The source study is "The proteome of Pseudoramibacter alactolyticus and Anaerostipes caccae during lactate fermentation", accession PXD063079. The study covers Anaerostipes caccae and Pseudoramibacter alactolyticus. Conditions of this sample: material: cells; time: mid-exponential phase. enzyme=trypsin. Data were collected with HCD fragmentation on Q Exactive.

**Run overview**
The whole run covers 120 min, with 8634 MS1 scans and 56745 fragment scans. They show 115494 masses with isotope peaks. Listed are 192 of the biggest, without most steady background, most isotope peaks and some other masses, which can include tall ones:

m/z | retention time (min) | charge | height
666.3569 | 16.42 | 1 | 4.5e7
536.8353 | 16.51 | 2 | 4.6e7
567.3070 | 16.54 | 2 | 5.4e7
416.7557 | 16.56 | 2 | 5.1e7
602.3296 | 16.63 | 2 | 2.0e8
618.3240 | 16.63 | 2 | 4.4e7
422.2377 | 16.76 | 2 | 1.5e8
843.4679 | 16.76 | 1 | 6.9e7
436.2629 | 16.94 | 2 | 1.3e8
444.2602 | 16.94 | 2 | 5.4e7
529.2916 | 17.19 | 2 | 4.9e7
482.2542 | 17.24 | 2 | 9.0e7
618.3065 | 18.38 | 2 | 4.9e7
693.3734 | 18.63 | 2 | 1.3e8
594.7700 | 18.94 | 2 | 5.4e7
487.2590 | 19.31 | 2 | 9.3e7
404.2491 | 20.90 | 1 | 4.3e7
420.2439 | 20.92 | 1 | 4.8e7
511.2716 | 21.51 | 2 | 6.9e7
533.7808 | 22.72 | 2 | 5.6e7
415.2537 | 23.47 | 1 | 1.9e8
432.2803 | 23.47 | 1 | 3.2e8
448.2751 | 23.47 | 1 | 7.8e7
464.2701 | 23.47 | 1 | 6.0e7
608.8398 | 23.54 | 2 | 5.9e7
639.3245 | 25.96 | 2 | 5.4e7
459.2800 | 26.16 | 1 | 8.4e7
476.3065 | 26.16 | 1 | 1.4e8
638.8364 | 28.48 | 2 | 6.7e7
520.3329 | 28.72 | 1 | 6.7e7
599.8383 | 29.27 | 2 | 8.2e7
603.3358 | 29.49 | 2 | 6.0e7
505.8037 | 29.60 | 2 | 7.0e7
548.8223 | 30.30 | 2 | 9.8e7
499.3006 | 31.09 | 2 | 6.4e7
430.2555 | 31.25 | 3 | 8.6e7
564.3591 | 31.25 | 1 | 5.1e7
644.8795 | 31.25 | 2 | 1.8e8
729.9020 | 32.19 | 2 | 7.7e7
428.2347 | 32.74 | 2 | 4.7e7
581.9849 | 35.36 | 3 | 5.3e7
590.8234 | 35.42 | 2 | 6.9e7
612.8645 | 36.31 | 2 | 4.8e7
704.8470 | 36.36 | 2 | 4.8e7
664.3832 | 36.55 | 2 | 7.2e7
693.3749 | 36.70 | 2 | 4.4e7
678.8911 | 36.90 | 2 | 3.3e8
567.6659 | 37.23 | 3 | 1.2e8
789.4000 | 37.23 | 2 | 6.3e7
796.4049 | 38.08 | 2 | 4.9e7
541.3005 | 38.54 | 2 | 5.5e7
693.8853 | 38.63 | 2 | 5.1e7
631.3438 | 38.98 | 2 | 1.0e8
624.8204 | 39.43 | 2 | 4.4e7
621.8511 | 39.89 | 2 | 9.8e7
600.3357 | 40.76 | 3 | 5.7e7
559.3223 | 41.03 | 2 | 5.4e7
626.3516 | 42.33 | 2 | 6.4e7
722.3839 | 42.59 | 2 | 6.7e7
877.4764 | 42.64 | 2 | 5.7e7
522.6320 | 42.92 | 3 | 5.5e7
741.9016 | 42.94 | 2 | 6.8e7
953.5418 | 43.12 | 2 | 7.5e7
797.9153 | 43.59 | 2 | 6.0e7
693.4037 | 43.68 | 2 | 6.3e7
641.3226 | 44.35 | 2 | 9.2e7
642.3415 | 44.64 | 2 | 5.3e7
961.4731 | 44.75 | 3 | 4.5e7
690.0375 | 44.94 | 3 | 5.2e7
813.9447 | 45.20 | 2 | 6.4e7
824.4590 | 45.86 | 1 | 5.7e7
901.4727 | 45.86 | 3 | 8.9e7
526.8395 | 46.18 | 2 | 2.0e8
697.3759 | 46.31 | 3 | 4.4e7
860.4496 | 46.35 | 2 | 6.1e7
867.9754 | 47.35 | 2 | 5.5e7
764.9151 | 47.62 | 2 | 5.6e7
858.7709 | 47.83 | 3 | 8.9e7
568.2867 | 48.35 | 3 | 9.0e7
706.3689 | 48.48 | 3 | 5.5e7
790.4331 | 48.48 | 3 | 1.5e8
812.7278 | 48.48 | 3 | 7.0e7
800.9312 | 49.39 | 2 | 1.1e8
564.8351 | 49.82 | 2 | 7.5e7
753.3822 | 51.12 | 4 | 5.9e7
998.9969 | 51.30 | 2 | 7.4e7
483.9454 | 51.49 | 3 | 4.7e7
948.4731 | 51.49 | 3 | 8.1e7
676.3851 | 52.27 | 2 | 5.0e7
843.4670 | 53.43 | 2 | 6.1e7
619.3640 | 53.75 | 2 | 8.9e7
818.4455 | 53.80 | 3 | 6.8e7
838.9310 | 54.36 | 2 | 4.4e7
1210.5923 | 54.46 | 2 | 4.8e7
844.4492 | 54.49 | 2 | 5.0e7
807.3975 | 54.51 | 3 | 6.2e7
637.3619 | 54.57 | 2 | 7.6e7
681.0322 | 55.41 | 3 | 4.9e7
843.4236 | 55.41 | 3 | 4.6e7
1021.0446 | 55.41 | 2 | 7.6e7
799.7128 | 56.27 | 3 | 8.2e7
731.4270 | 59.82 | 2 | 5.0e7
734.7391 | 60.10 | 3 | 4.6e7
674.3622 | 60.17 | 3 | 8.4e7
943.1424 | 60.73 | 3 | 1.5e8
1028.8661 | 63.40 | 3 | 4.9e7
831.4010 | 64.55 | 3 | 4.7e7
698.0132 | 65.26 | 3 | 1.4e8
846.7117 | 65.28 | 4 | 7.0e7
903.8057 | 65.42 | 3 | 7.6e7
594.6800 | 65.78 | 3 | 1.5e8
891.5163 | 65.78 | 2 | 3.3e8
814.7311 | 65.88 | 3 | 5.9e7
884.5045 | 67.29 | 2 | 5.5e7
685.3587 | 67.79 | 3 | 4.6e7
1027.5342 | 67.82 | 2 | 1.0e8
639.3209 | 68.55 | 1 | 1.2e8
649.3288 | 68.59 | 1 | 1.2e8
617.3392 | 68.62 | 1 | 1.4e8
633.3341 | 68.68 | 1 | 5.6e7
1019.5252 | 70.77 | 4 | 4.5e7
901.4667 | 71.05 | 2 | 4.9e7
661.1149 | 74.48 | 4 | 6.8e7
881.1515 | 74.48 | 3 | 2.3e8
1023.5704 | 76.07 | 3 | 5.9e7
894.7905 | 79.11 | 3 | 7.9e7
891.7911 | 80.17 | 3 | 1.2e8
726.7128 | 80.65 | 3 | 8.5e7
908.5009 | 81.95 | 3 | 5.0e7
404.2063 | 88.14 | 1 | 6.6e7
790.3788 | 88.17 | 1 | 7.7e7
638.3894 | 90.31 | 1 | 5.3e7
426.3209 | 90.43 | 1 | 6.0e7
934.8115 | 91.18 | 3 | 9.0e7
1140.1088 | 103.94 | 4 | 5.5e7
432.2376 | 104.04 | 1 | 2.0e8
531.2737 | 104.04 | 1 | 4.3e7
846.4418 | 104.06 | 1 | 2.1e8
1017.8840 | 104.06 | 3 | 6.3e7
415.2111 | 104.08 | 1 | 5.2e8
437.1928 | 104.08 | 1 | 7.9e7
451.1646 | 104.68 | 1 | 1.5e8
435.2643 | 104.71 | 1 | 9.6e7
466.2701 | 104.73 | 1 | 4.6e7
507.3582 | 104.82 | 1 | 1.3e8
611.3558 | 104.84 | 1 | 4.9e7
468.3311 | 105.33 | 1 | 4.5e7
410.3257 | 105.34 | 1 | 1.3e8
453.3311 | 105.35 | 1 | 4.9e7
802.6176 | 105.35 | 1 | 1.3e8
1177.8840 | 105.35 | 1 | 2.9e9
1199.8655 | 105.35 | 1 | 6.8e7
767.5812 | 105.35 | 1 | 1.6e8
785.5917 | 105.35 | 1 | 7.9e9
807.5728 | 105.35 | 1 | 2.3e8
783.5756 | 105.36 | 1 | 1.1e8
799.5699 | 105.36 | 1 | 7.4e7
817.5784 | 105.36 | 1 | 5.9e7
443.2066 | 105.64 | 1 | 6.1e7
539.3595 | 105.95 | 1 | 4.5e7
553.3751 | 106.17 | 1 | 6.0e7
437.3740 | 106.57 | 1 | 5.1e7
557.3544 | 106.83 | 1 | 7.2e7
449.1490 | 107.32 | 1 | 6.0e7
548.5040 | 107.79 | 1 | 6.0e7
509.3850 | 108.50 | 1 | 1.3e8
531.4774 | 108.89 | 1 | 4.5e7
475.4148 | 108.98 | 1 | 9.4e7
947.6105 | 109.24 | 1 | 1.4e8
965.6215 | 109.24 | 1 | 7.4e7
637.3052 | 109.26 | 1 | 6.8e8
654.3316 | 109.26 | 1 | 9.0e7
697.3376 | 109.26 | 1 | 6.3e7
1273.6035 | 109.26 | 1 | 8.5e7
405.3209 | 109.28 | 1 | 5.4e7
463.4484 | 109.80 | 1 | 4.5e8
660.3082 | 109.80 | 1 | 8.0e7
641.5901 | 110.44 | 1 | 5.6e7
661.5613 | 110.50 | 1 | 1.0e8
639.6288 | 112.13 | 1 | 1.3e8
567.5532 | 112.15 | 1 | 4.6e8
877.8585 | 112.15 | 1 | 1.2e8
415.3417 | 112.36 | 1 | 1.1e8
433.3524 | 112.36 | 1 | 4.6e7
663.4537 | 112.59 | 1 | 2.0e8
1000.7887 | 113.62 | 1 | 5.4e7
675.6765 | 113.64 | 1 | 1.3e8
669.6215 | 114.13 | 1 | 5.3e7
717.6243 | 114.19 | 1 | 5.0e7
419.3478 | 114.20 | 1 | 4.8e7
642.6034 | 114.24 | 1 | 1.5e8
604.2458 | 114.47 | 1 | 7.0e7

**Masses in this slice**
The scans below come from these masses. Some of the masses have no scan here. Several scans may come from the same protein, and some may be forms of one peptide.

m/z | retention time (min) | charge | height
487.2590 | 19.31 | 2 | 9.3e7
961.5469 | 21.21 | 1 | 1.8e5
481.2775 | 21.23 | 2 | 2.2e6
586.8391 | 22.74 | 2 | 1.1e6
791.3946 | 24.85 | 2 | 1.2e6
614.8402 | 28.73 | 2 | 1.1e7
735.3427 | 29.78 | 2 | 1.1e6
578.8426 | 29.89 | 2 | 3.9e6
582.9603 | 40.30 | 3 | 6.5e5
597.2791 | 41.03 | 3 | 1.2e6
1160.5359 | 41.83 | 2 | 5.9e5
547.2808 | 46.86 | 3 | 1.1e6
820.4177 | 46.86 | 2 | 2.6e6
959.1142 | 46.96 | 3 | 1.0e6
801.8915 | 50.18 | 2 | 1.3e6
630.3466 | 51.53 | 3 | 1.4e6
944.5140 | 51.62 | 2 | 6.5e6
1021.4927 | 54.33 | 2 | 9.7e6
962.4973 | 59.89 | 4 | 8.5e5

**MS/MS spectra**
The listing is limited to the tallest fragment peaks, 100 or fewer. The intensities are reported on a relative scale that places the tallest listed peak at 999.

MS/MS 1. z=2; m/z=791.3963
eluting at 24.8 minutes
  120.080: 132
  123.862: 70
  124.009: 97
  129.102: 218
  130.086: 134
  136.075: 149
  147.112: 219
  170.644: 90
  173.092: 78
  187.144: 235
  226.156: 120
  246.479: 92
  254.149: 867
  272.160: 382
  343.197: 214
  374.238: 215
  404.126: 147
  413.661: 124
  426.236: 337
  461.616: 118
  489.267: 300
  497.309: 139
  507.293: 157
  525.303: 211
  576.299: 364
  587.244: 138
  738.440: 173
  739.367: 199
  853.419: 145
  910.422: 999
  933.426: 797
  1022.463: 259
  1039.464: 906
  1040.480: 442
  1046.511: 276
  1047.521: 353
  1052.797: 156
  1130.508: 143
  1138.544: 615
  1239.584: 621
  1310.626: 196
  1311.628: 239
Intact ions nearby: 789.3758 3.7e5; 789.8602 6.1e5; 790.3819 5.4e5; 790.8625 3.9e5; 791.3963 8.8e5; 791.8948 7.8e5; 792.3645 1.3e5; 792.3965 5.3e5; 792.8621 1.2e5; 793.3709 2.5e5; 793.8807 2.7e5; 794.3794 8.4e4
Ions assigned:
910.422	y8
1039.464	y9
254.149	b3-18
1239.584	y11
1138.544	y10
272.160	b3
576.299	y5
426.236	b5-18
489.267	y4
1311.628	y12 isotope
147.112	y1
129.102	y1-18
374.238	y3
343.197	b4
525.303	b6-18
739.367	y6
1310.626	y12
136.075	Y immonium
853.419	y7
130.086	y1-17
173.092	internal AT
Best hit: GTIATVEGNYSDQVK [0.90]
From: Ricin-type beta-trefoil lectin domain protein (HMP0721_0571, E6MEY8)

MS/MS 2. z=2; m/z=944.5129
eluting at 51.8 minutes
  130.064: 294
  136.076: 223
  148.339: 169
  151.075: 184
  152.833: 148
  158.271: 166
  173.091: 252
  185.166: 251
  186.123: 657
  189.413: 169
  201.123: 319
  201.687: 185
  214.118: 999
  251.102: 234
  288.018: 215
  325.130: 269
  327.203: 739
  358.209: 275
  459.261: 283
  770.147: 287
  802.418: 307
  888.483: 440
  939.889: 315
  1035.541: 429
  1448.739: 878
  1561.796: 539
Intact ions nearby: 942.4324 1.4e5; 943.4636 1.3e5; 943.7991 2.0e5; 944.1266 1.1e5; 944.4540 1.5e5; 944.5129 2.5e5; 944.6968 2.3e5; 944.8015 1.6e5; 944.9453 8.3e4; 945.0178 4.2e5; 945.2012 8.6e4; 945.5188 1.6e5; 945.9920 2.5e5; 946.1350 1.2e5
Ions assigned:
214.118	b2
1448.739	y15
327.203	b3
186.123	a2
1561.796	y16
888.483	y9
1035.541	y10
459.261	y5
358.209	y4
Best hit: NVLLGGEGLFNTTLTGPGK [0.90]
From: TIGR00266 family protein (HMP0721_0208, E6MDX5)

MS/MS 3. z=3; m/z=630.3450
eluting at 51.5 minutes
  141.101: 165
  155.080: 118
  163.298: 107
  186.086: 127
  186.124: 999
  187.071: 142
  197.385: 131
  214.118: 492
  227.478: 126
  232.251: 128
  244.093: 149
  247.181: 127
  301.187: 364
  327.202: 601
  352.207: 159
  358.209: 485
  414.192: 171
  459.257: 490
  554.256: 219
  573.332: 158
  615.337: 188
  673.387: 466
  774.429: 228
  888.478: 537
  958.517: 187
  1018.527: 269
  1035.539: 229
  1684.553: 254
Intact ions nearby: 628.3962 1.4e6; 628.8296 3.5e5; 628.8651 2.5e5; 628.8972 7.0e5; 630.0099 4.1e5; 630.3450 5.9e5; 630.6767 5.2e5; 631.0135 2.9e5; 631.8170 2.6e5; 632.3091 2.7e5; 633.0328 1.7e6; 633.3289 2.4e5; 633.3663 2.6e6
Ions assigned:
186.124	a2
327.202	b3
888.478	y9
214.118	b2
459.257	y5
358.209	y4
673.387	y7
301.187	y3
1018.527	y10-17
1035.539	y10
774.429	y8
244.093	internal GGE
187.071	internal GE
155.080	internal GP
Best hit: NVLLGGEGLFNTTLTGPGK with an M+1 precursor [0.99]
From: TIGR00266 family protein (HMP0721_0208, E6MDX5)

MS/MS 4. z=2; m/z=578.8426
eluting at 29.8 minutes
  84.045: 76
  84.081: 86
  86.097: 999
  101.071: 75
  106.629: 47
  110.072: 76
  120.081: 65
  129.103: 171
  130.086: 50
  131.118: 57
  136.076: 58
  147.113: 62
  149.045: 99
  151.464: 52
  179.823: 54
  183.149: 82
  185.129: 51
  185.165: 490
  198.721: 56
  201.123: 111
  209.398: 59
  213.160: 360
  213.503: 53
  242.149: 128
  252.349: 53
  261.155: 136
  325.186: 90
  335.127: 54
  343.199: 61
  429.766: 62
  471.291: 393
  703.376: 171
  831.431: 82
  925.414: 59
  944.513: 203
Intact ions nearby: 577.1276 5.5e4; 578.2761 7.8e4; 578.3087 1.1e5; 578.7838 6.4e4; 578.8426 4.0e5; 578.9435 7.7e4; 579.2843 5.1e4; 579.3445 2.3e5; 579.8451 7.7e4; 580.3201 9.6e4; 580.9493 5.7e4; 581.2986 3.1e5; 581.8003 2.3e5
Ions assigned:
86.097	L/I immonium
185.165	a2
471.291	y4
213.160	b2
944.513	y8
703.376	y6
129.103	y1-18
261.155	y2
242.149	internal LQ
325.186	internal PIN
84.081	K-17 immonium
831.431	y7
84.045	Q-17 immonium
101.071	Q immonium
147.113	y1
343.199	internal LQT
130.086	y1-17
Best hit: IVLQTMPINK [0.99]
From: TIGR00266 family protein (HMP0721_0208, E6MDX5)

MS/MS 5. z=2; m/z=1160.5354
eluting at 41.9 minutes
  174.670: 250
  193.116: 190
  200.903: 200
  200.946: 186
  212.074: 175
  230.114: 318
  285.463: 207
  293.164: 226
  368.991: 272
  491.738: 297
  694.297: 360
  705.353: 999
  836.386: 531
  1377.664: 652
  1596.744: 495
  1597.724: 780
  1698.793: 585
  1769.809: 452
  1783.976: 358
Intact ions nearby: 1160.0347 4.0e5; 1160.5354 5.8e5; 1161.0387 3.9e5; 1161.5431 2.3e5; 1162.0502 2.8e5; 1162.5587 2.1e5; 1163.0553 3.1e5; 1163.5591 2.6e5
Ions assigned:
705.353	y7
836.386	y8
1596.744	y14
230.114	b2
Best hit: TQYSAATGYTYYLMPASSSTR with an M+1 precursor [0.60]
From: Ricin-type beta-trefoil lectin domain protein (HMP0721_0571, E6MEY8), if the peptide is right

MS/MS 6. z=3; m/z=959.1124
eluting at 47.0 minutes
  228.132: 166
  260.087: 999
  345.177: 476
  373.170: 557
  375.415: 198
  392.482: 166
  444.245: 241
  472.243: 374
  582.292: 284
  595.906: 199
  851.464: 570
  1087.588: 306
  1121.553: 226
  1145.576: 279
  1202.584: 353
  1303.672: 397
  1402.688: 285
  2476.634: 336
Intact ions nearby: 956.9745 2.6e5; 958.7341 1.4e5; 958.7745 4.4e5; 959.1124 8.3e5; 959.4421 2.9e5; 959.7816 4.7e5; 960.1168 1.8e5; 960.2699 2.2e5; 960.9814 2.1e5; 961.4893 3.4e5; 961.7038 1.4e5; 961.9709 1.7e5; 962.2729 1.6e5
Ions assigned:
260.087	b3
851.464	y8
373.170	b4
345.177	a4
1303.672	y12
472.243	b5
1087.588	y10
582.292	y5
444.245	a5
Best hit: SGDIVYYDWNGDSVTDHVGLVASYNK with an M+1 precursor [0.70]; alternatively SGDIVYYDWN[Deamidated]GDSVTDHVGLVASYNK [0.20]
From: Ricin-type beta-trefoil lectin domain protein (HMP0721_0571, E6MEY8)

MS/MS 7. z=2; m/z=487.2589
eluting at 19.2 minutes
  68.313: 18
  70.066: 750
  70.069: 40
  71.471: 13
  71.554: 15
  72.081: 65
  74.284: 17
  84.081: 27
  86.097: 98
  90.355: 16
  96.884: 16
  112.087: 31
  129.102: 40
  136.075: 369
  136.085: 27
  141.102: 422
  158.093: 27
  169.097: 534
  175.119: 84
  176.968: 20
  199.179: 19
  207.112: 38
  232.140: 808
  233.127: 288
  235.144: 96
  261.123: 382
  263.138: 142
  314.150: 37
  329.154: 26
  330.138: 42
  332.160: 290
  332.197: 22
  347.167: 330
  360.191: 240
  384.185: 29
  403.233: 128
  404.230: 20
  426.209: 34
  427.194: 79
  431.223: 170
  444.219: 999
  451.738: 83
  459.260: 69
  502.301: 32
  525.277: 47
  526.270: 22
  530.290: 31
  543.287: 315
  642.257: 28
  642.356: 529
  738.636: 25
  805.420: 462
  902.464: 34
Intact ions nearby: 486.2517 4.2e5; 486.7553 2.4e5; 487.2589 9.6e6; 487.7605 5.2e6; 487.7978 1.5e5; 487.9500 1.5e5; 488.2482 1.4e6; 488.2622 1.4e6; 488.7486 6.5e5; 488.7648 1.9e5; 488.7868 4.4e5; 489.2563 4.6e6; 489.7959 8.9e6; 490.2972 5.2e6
Ions assigned: no ion series assigned
Best hit: no confident match

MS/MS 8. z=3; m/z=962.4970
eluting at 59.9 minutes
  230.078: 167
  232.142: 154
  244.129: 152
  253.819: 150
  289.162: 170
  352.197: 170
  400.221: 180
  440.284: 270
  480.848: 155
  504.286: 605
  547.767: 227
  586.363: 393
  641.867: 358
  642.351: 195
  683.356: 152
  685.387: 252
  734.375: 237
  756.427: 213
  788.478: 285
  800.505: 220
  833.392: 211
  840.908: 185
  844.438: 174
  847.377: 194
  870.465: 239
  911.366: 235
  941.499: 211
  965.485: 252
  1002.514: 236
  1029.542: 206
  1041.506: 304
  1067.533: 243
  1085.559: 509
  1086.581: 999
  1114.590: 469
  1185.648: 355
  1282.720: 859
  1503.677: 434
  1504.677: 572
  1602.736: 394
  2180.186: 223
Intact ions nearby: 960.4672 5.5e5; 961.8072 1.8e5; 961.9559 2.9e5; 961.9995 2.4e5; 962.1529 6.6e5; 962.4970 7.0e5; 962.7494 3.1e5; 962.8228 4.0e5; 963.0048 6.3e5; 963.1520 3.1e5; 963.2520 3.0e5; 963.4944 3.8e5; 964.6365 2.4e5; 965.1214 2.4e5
Ions assigned:
1086.581	y10
1282.720	y12
1504.677	b14 isotope
1503.677	b14
1602.736	b15
586.363	y5
641.867	y12^2+
1185.648	y11
1041.506	b10
800.505	y7
289.162	y2
352.197	internal THI
Best hit: AFDDLGATHIFAEDVPVGNDTLALINR with an M+1 precursor [0.90]
From: Threonylcarbamoyl-AMP synthase (HMP0721_1536, E6MHQ1)

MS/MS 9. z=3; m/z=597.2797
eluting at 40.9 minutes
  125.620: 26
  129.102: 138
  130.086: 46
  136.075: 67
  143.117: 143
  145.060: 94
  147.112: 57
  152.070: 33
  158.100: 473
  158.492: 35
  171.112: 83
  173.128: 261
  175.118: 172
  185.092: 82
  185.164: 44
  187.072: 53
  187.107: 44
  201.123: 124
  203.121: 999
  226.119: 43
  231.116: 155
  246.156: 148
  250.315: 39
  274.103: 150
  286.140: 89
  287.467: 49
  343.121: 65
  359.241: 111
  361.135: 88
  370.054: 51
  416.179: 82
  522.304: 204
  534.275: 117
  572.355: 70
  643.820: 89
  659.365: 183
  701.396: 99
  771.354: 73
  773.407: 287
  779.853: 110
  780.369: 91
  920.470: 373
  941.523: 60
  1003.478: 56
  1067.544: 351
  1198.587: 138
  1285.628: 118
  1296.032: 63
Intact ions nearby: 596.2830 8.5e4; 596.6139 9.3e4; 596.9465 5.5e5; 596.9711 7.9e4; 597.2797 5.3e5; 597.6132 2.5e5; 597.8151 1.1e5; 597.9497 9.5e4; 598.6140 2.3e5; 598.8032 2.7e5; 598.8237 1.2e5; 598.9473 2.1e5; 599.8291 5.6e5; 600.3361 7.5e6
Ions assigned:
203.121	a2
920.470	y7
1067.544	y8
773.407	y6
522.304	y4
659.365	y5
175.118	y1
231.116	b2
274.103	internal SGE
246.156	y2
1198.587	y9
1285.628	y10
534.275	y8^2+
359.241	y3
779.853	y13^2+
145.060	internal SG
361.135	internal SGES
771.354	y13-17^2+
136.075	Y immonium
187.072	internal GE
187.107	internal VS
Best hit: MVSGESMFFNHYIAR with an M+1 precursor [0.99]
From: TIGR00266 family protein (HMP0721_0208, E6MDX5)

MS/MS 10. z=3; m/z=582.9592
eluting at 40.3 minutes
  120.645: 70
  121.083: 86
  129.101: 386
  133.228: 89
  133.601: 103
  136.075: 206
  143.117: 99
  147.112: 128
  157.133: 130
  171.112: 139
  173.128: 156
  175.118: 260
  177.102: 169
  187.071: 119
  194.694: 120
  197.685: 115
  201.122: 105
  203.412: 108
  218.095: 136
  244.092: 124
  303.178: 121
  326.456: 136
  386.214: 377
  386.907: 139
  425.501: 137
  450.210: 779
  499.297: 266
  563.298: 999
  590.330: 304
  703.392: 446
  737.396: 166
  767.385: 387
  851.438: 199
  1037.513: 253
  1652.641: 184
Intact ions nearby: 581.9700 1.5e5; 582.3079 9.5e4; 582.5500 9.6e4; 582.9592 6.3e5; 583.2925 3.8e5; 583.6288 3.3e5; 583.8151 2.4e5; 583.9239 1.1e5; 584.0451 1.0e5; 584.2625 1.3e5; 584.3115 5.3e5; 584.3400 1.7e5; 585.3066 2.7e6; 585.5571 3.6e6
Ions assigned:
563.298	y4
450.210	y3
703.392	y6-64
767.385	y6
386.214	y3-64
590.330	b6
499.297	y4-64
175.118	y1
1037.513	b11
851.438	b9
737.396	b7
171.112	internal LG
244.092	internal GGE
303.178	y2
187.071	internal GE
143.117	internal LG-28
Best hit: KLGSGFFGGEGFIM[Oxidation]QR [0.99]
From: TIGR00266 family protein (HMP0721_0208, E6MDX5)

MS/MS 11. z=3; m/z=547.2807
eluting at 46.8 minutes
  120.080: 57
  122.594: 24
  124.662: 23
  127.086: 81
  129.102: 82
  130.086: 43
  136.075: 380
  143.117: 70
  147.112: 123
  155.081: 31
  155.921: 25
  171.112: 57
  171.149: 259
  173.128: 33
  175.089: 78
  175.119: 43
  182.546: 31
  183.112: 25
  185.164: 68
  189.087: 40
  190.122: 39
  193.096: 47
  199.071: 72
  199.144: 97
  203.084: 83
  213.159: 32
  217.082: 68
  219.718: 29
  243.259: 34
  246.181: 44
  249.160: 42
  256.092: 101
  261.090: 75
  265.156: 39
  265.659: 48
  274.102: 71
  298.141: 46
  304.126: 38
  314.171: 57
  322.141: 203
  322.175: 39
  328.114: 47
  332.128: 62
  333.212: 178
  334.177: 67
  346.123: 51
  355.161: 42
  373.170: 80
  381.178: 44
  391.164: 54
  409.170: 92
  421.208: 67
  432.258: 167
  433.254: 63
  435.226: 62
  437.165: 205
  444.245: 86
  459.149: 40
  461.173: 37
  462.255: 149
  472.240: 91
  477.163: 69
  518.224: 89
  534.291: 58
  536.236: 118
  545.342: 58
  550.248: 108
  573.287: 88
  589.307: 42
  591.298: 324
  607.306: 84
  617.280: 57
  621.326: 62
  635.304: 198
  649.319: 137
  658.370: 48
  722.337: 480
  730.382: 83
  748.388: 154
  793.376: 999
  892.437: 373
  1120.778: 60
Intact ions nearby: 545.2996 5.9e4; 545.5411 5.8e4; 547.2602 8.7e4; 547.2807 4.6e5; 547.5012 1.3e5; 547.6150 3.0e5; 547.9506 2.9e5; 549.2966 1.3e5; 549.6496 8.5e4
Ions assigned:
793.376	y7
722.337	y6
136.075	Y immonium
892.437	y8
591.298	y5
171.149	a2
437.165	internal DTGY
322.141	internal TGY
635.304	b6
333.212	y3
748.388	b7
462.255	y4
147.112	y1
256.092	internal DTG-18
199.144	b2
472.240	b5
573.287	y5-18
444.245	y4-18
607.306	a6
730.382	b7-18
203.084	internal AM
129.102	y1-18
373.170	internal VDTG
175.089	internal AM-28
261.090	internal ME
199.071	internal DT-18
274.102	internal DTG
143.117	internal VA-28
477.163	internal MEES
217.082	internal DT
185.164	internal LV-28
334.177	internal GYL
332.128	internal AME
435.226	internal TGYL
171.112	internal VA
314.171	b3
346.123	internal EES
328.114	internal EES-18
246.181	y2
130.086	y1-17
189.087	internal DT-28
461.173	internal AMEE
213.159	internal LV
Best hit: VVDTGYLVAMEESVK [0.99]
From: TIGR00266 family protein (HMP0721_0208, E6MDX5)

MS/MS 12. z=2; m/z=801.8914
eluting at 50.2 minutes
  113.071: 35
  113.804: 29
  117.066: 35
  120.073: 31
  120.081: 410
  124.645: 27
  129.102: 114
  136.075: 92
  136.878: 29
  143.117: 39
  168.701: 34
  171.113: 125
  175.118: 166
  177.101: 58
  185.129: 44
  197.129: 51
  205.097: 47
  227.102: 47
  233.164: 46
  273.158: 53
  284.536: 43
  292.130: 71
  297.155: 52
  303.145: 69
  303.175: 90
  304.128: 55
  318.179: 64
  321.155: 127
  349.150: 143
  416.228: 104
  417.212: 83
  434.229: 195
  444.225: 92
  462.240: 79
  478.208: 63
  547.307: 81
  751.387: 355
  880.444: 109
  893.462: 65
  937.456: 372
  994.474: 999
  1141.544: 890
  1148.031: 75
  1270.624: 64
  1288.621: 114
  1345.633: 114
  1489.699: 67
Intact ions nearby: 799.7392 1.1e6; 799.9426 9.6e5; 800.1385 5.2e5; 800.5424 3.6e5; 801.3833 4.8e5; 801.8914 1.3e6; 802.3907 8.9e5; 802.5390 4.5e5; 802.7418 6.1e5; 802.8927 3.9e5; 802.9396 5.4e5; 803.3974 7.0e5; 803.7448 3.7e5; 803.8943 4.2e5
Ions assigned:
994.474	y9
1141.544	y10
120.081	F immonium
937.456	y8
751.387	y6
175.118	y1
349.150	internal GSGF
171.113	b2
1345.633	y12
1288.621	y11
880.444	y7
444.225	b5-18
303.175	y2
547.307	y4
462.240	b5
292.130	internal SGF
1489.699	y14
318.179	internal GFI
1270.624	y11-18
177.101	internal GF-28
297.155	b4-18
205.097	internal GF
143.117	a2
Best hit: LGSGFFGGEGFIMQR [0.99]
From: TIGR00266 family protein (HMP0721_0208, E6MDX5)

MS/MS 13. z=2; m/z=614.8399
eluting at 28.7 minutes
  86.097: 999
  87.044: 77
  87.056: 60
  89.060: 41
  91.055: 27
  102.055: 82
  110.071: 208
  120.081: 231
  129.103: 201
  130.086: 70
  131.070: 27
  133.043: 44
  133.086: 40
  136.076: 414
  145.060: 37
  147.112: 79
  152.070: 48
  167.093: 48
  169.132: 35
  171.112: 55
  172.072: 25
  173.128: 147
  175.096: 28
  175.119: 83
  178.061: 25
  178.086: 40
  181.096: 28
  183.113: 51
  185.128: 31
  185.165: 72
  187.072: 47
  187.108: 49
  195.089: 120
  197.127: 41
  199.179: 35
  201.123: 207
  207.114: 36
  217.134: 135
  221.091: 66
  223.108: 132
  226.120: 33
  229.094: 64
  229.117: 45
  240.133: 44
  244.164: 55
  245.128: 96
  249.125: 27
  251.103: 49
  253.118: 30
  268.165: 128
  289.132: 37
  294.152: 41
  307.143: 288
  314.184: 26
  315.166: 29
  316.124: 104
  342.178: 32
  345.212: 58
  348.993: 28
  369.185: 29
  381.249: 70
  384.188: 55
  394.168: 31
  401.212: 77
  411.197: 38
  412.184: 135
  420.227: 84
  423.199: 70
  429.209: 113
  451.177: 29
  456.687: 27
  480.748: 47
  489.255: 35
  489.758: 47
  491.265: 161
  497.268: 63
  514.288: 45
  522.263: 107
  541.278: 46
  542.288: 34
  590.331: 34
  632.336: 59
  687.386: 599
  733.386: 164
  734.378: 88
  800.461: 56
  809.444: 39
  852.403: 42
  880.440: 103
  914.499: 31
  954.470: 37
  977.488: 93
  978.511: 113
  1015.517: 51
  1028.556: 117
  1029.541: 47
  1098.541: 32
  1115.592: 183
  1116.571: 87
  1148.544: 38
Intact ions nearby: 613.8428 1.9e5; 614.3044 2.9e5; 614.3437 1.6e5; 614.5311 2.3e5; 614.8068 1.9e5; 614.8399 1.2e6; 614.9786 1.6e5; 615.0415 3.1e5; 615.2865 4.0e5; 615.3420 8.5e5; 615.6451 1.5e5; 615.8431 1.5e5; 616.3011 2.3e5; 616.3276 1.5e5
Ions assigned:
86.097	L/I immonium
687.386	y6
307.143	y2
201.123	b2
129.103	y1-18
1115.592	y11
491.265	y4
173.128	a2
412.184	b5-17
268.165	internal PVA
1028.556	y10
429.209	b5
316.124	internal SGGN
420.227	y3
147.112	y1
401.212	a5
130.086	y1-17
381.249	internal LPVA
229.094	internal GGN
87.056	N immonium
800.461	y7
171.112	internal VA
183.113	b2-18
541.278	internal PVAIC[Carbamidomethyl]
133.043	C(cam) immonium
240.133	b3-18
197.127	internal PV
809.444	b9
411.197	b5-18
289.132	y2-18
145.060	internal SG
169.132	internal PV-28
542.288	b6
590.331	y5
342.178	internal GGNL
185.128	internal AI
914.499	y8
315.166	b4
172.072	internal GN
Best hit: ISGGNLPVAIC[Carbamidomethyl]K [0.99]
From: TIGR00266 family protein (HMP0721_0208, E6MDX5)

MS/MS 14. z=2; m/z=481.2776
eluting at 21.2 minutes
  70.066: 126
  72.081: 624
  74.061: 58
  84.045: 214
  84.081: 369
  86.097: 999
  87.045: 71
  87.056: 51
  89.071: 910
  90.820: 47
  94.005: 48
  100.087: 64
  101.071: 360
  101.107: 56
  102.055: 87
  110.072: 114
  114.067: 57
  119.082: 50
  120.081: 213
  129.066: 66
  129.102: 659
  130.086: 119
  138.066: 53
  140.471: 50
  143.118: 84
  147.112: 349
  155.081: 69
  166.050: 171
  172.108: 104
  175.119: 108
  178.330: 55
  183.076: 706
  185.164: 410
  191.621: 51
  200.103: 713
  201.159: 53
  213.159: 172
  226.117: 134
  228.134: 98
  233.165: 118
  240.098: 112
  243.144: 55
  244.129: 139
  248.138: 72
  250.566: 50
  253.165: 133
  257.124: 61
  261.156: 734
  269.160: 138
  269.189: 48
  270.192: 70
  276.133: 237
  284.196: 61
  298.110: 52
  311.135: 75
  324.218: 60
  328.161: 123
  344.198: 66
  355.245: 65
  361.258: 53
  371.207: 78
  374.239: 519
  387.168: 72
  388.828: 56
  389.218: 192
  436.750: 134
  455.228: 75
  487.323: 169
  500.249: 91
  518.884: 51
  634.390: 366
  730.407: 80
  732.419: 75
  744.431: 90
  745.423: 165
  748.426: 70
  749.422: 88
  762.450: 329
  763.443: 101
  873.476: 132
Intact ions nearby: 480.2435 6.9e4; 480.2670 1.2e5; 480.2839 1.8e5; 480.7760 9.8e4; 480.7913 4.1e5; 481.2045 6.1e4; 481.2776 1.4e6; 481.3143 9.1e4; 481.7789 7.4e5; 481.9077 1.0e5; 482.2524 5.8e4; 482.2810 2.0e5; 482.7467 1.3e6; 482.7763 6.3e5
Ions assigned:
86.097	L/I immonium
261.156	y2
200.103	b2
183.076	b2-17
129.102	y1-18
374.239	y3
84.081	K-17 immonium
634.390	y5
101.071	Q immonium
147.112	y1
762.450	y6
276.133	internal QF
84.045	Q-17 immonium
120.081	F immonium
389.218	internal QFI
487.323	y4
745.423	y6-17
244.129	y2-17
873.476	y7-17
328.161	b3
130.086	y1-17
172.108	a2
228.134	internal IN
311.135	b3-17
248.138	internal QF-28
257.124	internal QQ
101.107	K immonium
243.144	y2-18
87.056	N immonium
Best hit: AQQFIINK [0.99]
From: Ricin-type beta-trefoil lectin domain protein (HMP0721_0571, E6MEY8)

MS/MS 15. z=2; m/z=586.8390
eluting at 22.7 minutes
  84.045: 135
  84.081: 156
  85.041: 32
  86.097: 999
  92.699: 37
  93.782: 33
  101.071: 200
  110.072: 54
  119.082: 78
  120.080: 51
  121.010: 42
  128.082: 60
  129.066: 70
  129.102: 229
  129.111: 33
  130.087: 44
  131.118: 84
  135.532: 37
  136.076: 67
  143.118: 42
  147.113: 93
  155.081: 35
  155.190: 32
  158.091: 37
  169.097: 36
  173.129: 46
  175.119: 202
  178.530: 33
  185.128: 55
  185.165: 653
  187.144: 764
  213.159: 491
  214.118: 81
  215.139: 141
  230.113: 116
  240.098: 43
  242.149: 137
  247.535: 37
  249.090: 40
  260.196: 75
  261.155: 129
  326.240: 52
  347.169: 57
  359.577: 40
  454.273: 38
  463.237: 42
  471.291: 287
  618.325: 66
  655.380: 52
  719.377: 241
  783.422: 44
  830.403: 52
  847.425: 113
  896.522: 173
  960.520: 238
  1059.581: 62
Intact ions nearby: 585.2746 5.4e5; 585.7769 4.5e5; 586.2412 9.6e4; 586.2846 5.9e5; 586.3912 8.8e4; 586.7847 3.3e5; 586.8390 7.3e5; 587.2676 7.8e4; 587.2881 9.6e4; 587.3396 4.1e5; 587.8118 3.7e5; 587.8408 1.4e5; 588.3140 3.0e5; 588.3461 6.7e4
Relative to scan 4, this peptide measures about 15.99 Da heavier. The peaks in common include scan 4's b2, y1, y2 and y4. Moved by the same mass: that scan's y6 to 719.377, y7 to 847.425, y8 to 960.520.
Ions assigned:
86.097	L/I immonium
185.165	a2
213.159	b2
471.291	y4
719.377	y6
960.520	y8
129.102	y1-18
101.071	Q immonium
896.522	y8-64
84.081	K-17 immonium
242.149	internal LQ
84.045	Q-17 immonium
261.155	y2
230.113	internal QT
847.425	y7
147.113	y1
618.325	y5
1059.581	y9
326.240	b3
830.403	y7-17
130.087	y1-17
249.090	internal TM[Oxidation]
Best hit: IVLQTM[Oxidation]PINK [0.99]
From: TIGR00266 family protein (HMP0721_0208, E6MDX5)

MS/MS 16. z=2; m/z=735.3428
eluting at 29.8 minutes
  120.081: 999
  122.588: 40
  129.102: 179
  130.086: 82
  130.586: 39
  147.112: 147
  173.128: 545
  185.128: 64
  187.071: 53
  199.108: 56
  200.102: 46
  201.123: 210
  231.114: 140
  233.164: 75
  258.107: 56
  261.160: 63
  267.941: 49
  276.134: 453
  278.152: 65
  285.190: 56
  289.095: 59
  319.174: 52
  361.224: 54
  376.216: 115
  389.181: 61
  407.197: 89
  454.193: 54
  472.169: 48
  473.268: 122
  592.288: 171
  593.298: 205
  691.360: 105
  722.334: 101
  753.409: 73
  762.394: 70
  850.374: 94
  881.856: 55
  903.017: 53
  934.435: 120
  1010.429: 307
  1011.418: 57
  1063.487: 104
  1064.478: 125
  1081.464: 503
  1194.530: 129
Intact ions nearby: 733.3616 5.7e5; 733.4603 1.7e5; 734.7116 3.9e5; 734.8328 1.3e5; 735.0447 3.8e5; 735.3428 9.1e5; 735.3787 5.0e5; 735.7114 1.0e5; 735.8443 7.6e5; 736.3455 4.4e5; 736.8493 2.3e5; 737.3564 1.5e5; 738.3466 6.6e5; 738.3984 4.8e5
Ions assigned:
120.081	F immonium
1081.464	y9
276.134	b3
1010.429	y8
593.298	y5
129.102	y1-18
147.112	y1
1194.530	y10
1063.487	b10
722.334	y6
407.197	y3
130.086	y1-17
233.164	internal FL-28
278.152	y2
185.128	internal LA
261.160	internal FL
389.181	y3-18
289.095	internal C[Carbamidomethyl]Q
258.107	internal QE
Best hit: GAFLAC[Carbamidomethyl]QESVEMK [0.99]
From: TIGR00266 family protein (HMP0721_0208, E6MDX5)

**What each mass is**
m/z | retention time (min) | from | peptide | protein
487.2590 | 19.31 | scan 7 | no label | -
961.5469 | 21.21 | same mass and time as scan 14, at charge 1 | AQQFIINK | Ricin-type beta-trefoil lectin domain protein (E6MEY8)
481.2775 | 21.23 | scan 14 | AQQFIINK | Ricin-type beta-trefoil lectin domain protein (E6MEY8)
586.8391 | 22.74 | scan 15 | IVLQTM[Oxidation]PINK | TIGR00266 family protein (E6MDX5)
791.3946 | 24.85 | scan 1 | GTIATVEGNYSDQVK | Ricin-type beta-trefoil lectin domain protein (E6MEY8)
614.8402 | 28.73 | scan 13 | ISGGNLPVAIC[Carbamidomethyl]K | TIGR00266 family protein (E6MDX5)
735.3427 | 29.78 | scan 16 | GAFLAC[Carbamidomethyl]QESVEMK | TIGR00266 family protein (E6MDX5)
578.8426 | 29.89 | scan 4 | IVLQTMPINK | TIGR00266 family protein (E6MDX5)
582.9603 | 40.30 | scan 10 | KLGSGFFGGEGFIM[Oxidation]QR | TIGR00266 family protein (E6MDX5)
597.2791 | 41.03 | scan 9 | MVSGESMFFNHYIAR with an M+1 precursor | TIGR00266 family protein (E6MDX5)
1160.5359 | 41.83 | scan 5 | TQYSAATGYTYYLMPASSSTR with an M+1 precursor (uncertain) | Ricin-type beta-trefoil lectin domain protein (E6MEY8), if the peptide is right
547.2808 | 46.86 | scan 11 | VVDTGYLVAMEESVK | TIGR00266 family protein (E6MDX5)
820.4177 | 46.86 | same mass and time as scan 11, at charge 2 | VVDTGYLVAMEESVK | TIGR00266 family protein (E6MDX5)
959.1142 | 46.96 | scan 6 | SGDIVYYDWNGDSVTDHVGLVASYNK with an M+1 precursor (uncertain) | Ricin-type beta-trefoil lectin domain protein (E6MEY8)
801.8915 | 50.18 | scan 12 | LGSGFFGGEGFIMQR | TIGR00266 family protein (E6MDX5)
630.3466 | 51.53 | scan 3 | NVLLGGEGLFNTTLTGPGK with an M+1 precursor | TIGR00266 family protein (E6MDX5)
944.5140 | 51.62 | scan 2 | NVLLGGEGLFNTTLTGPGK | TIGR00266 family protein (E6MDX5)
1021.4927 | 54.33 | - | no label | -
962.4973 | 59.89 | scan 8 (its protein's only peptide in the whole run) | AFDDLGATHIFAEDVPVGNDTLALINR with an M+1 precursor | Threonylcarbamoyl-AMP synthase (E6MHQ1) (rests on one peptide)

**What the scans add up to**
- Scans 1, 6 and 14: 3 peptides of Ricin-type beta-trefoil lectin domain protein (HMP0721_0571, E6MEY8). These scans cover residues 533-540 and 642-682 of its 701 residues. Scan 5 may belong here too.
- Scans 2, 3, 4, 9, 10, 11, 12, 13, 15 and 16: 8 peptides of TIGR00266 family protein (HMP0721_0208, E6MDX5). These scans cover residues 5-16, 53-67, 98-110, 116-131, 158-172 and 183-211 of its 224 residues.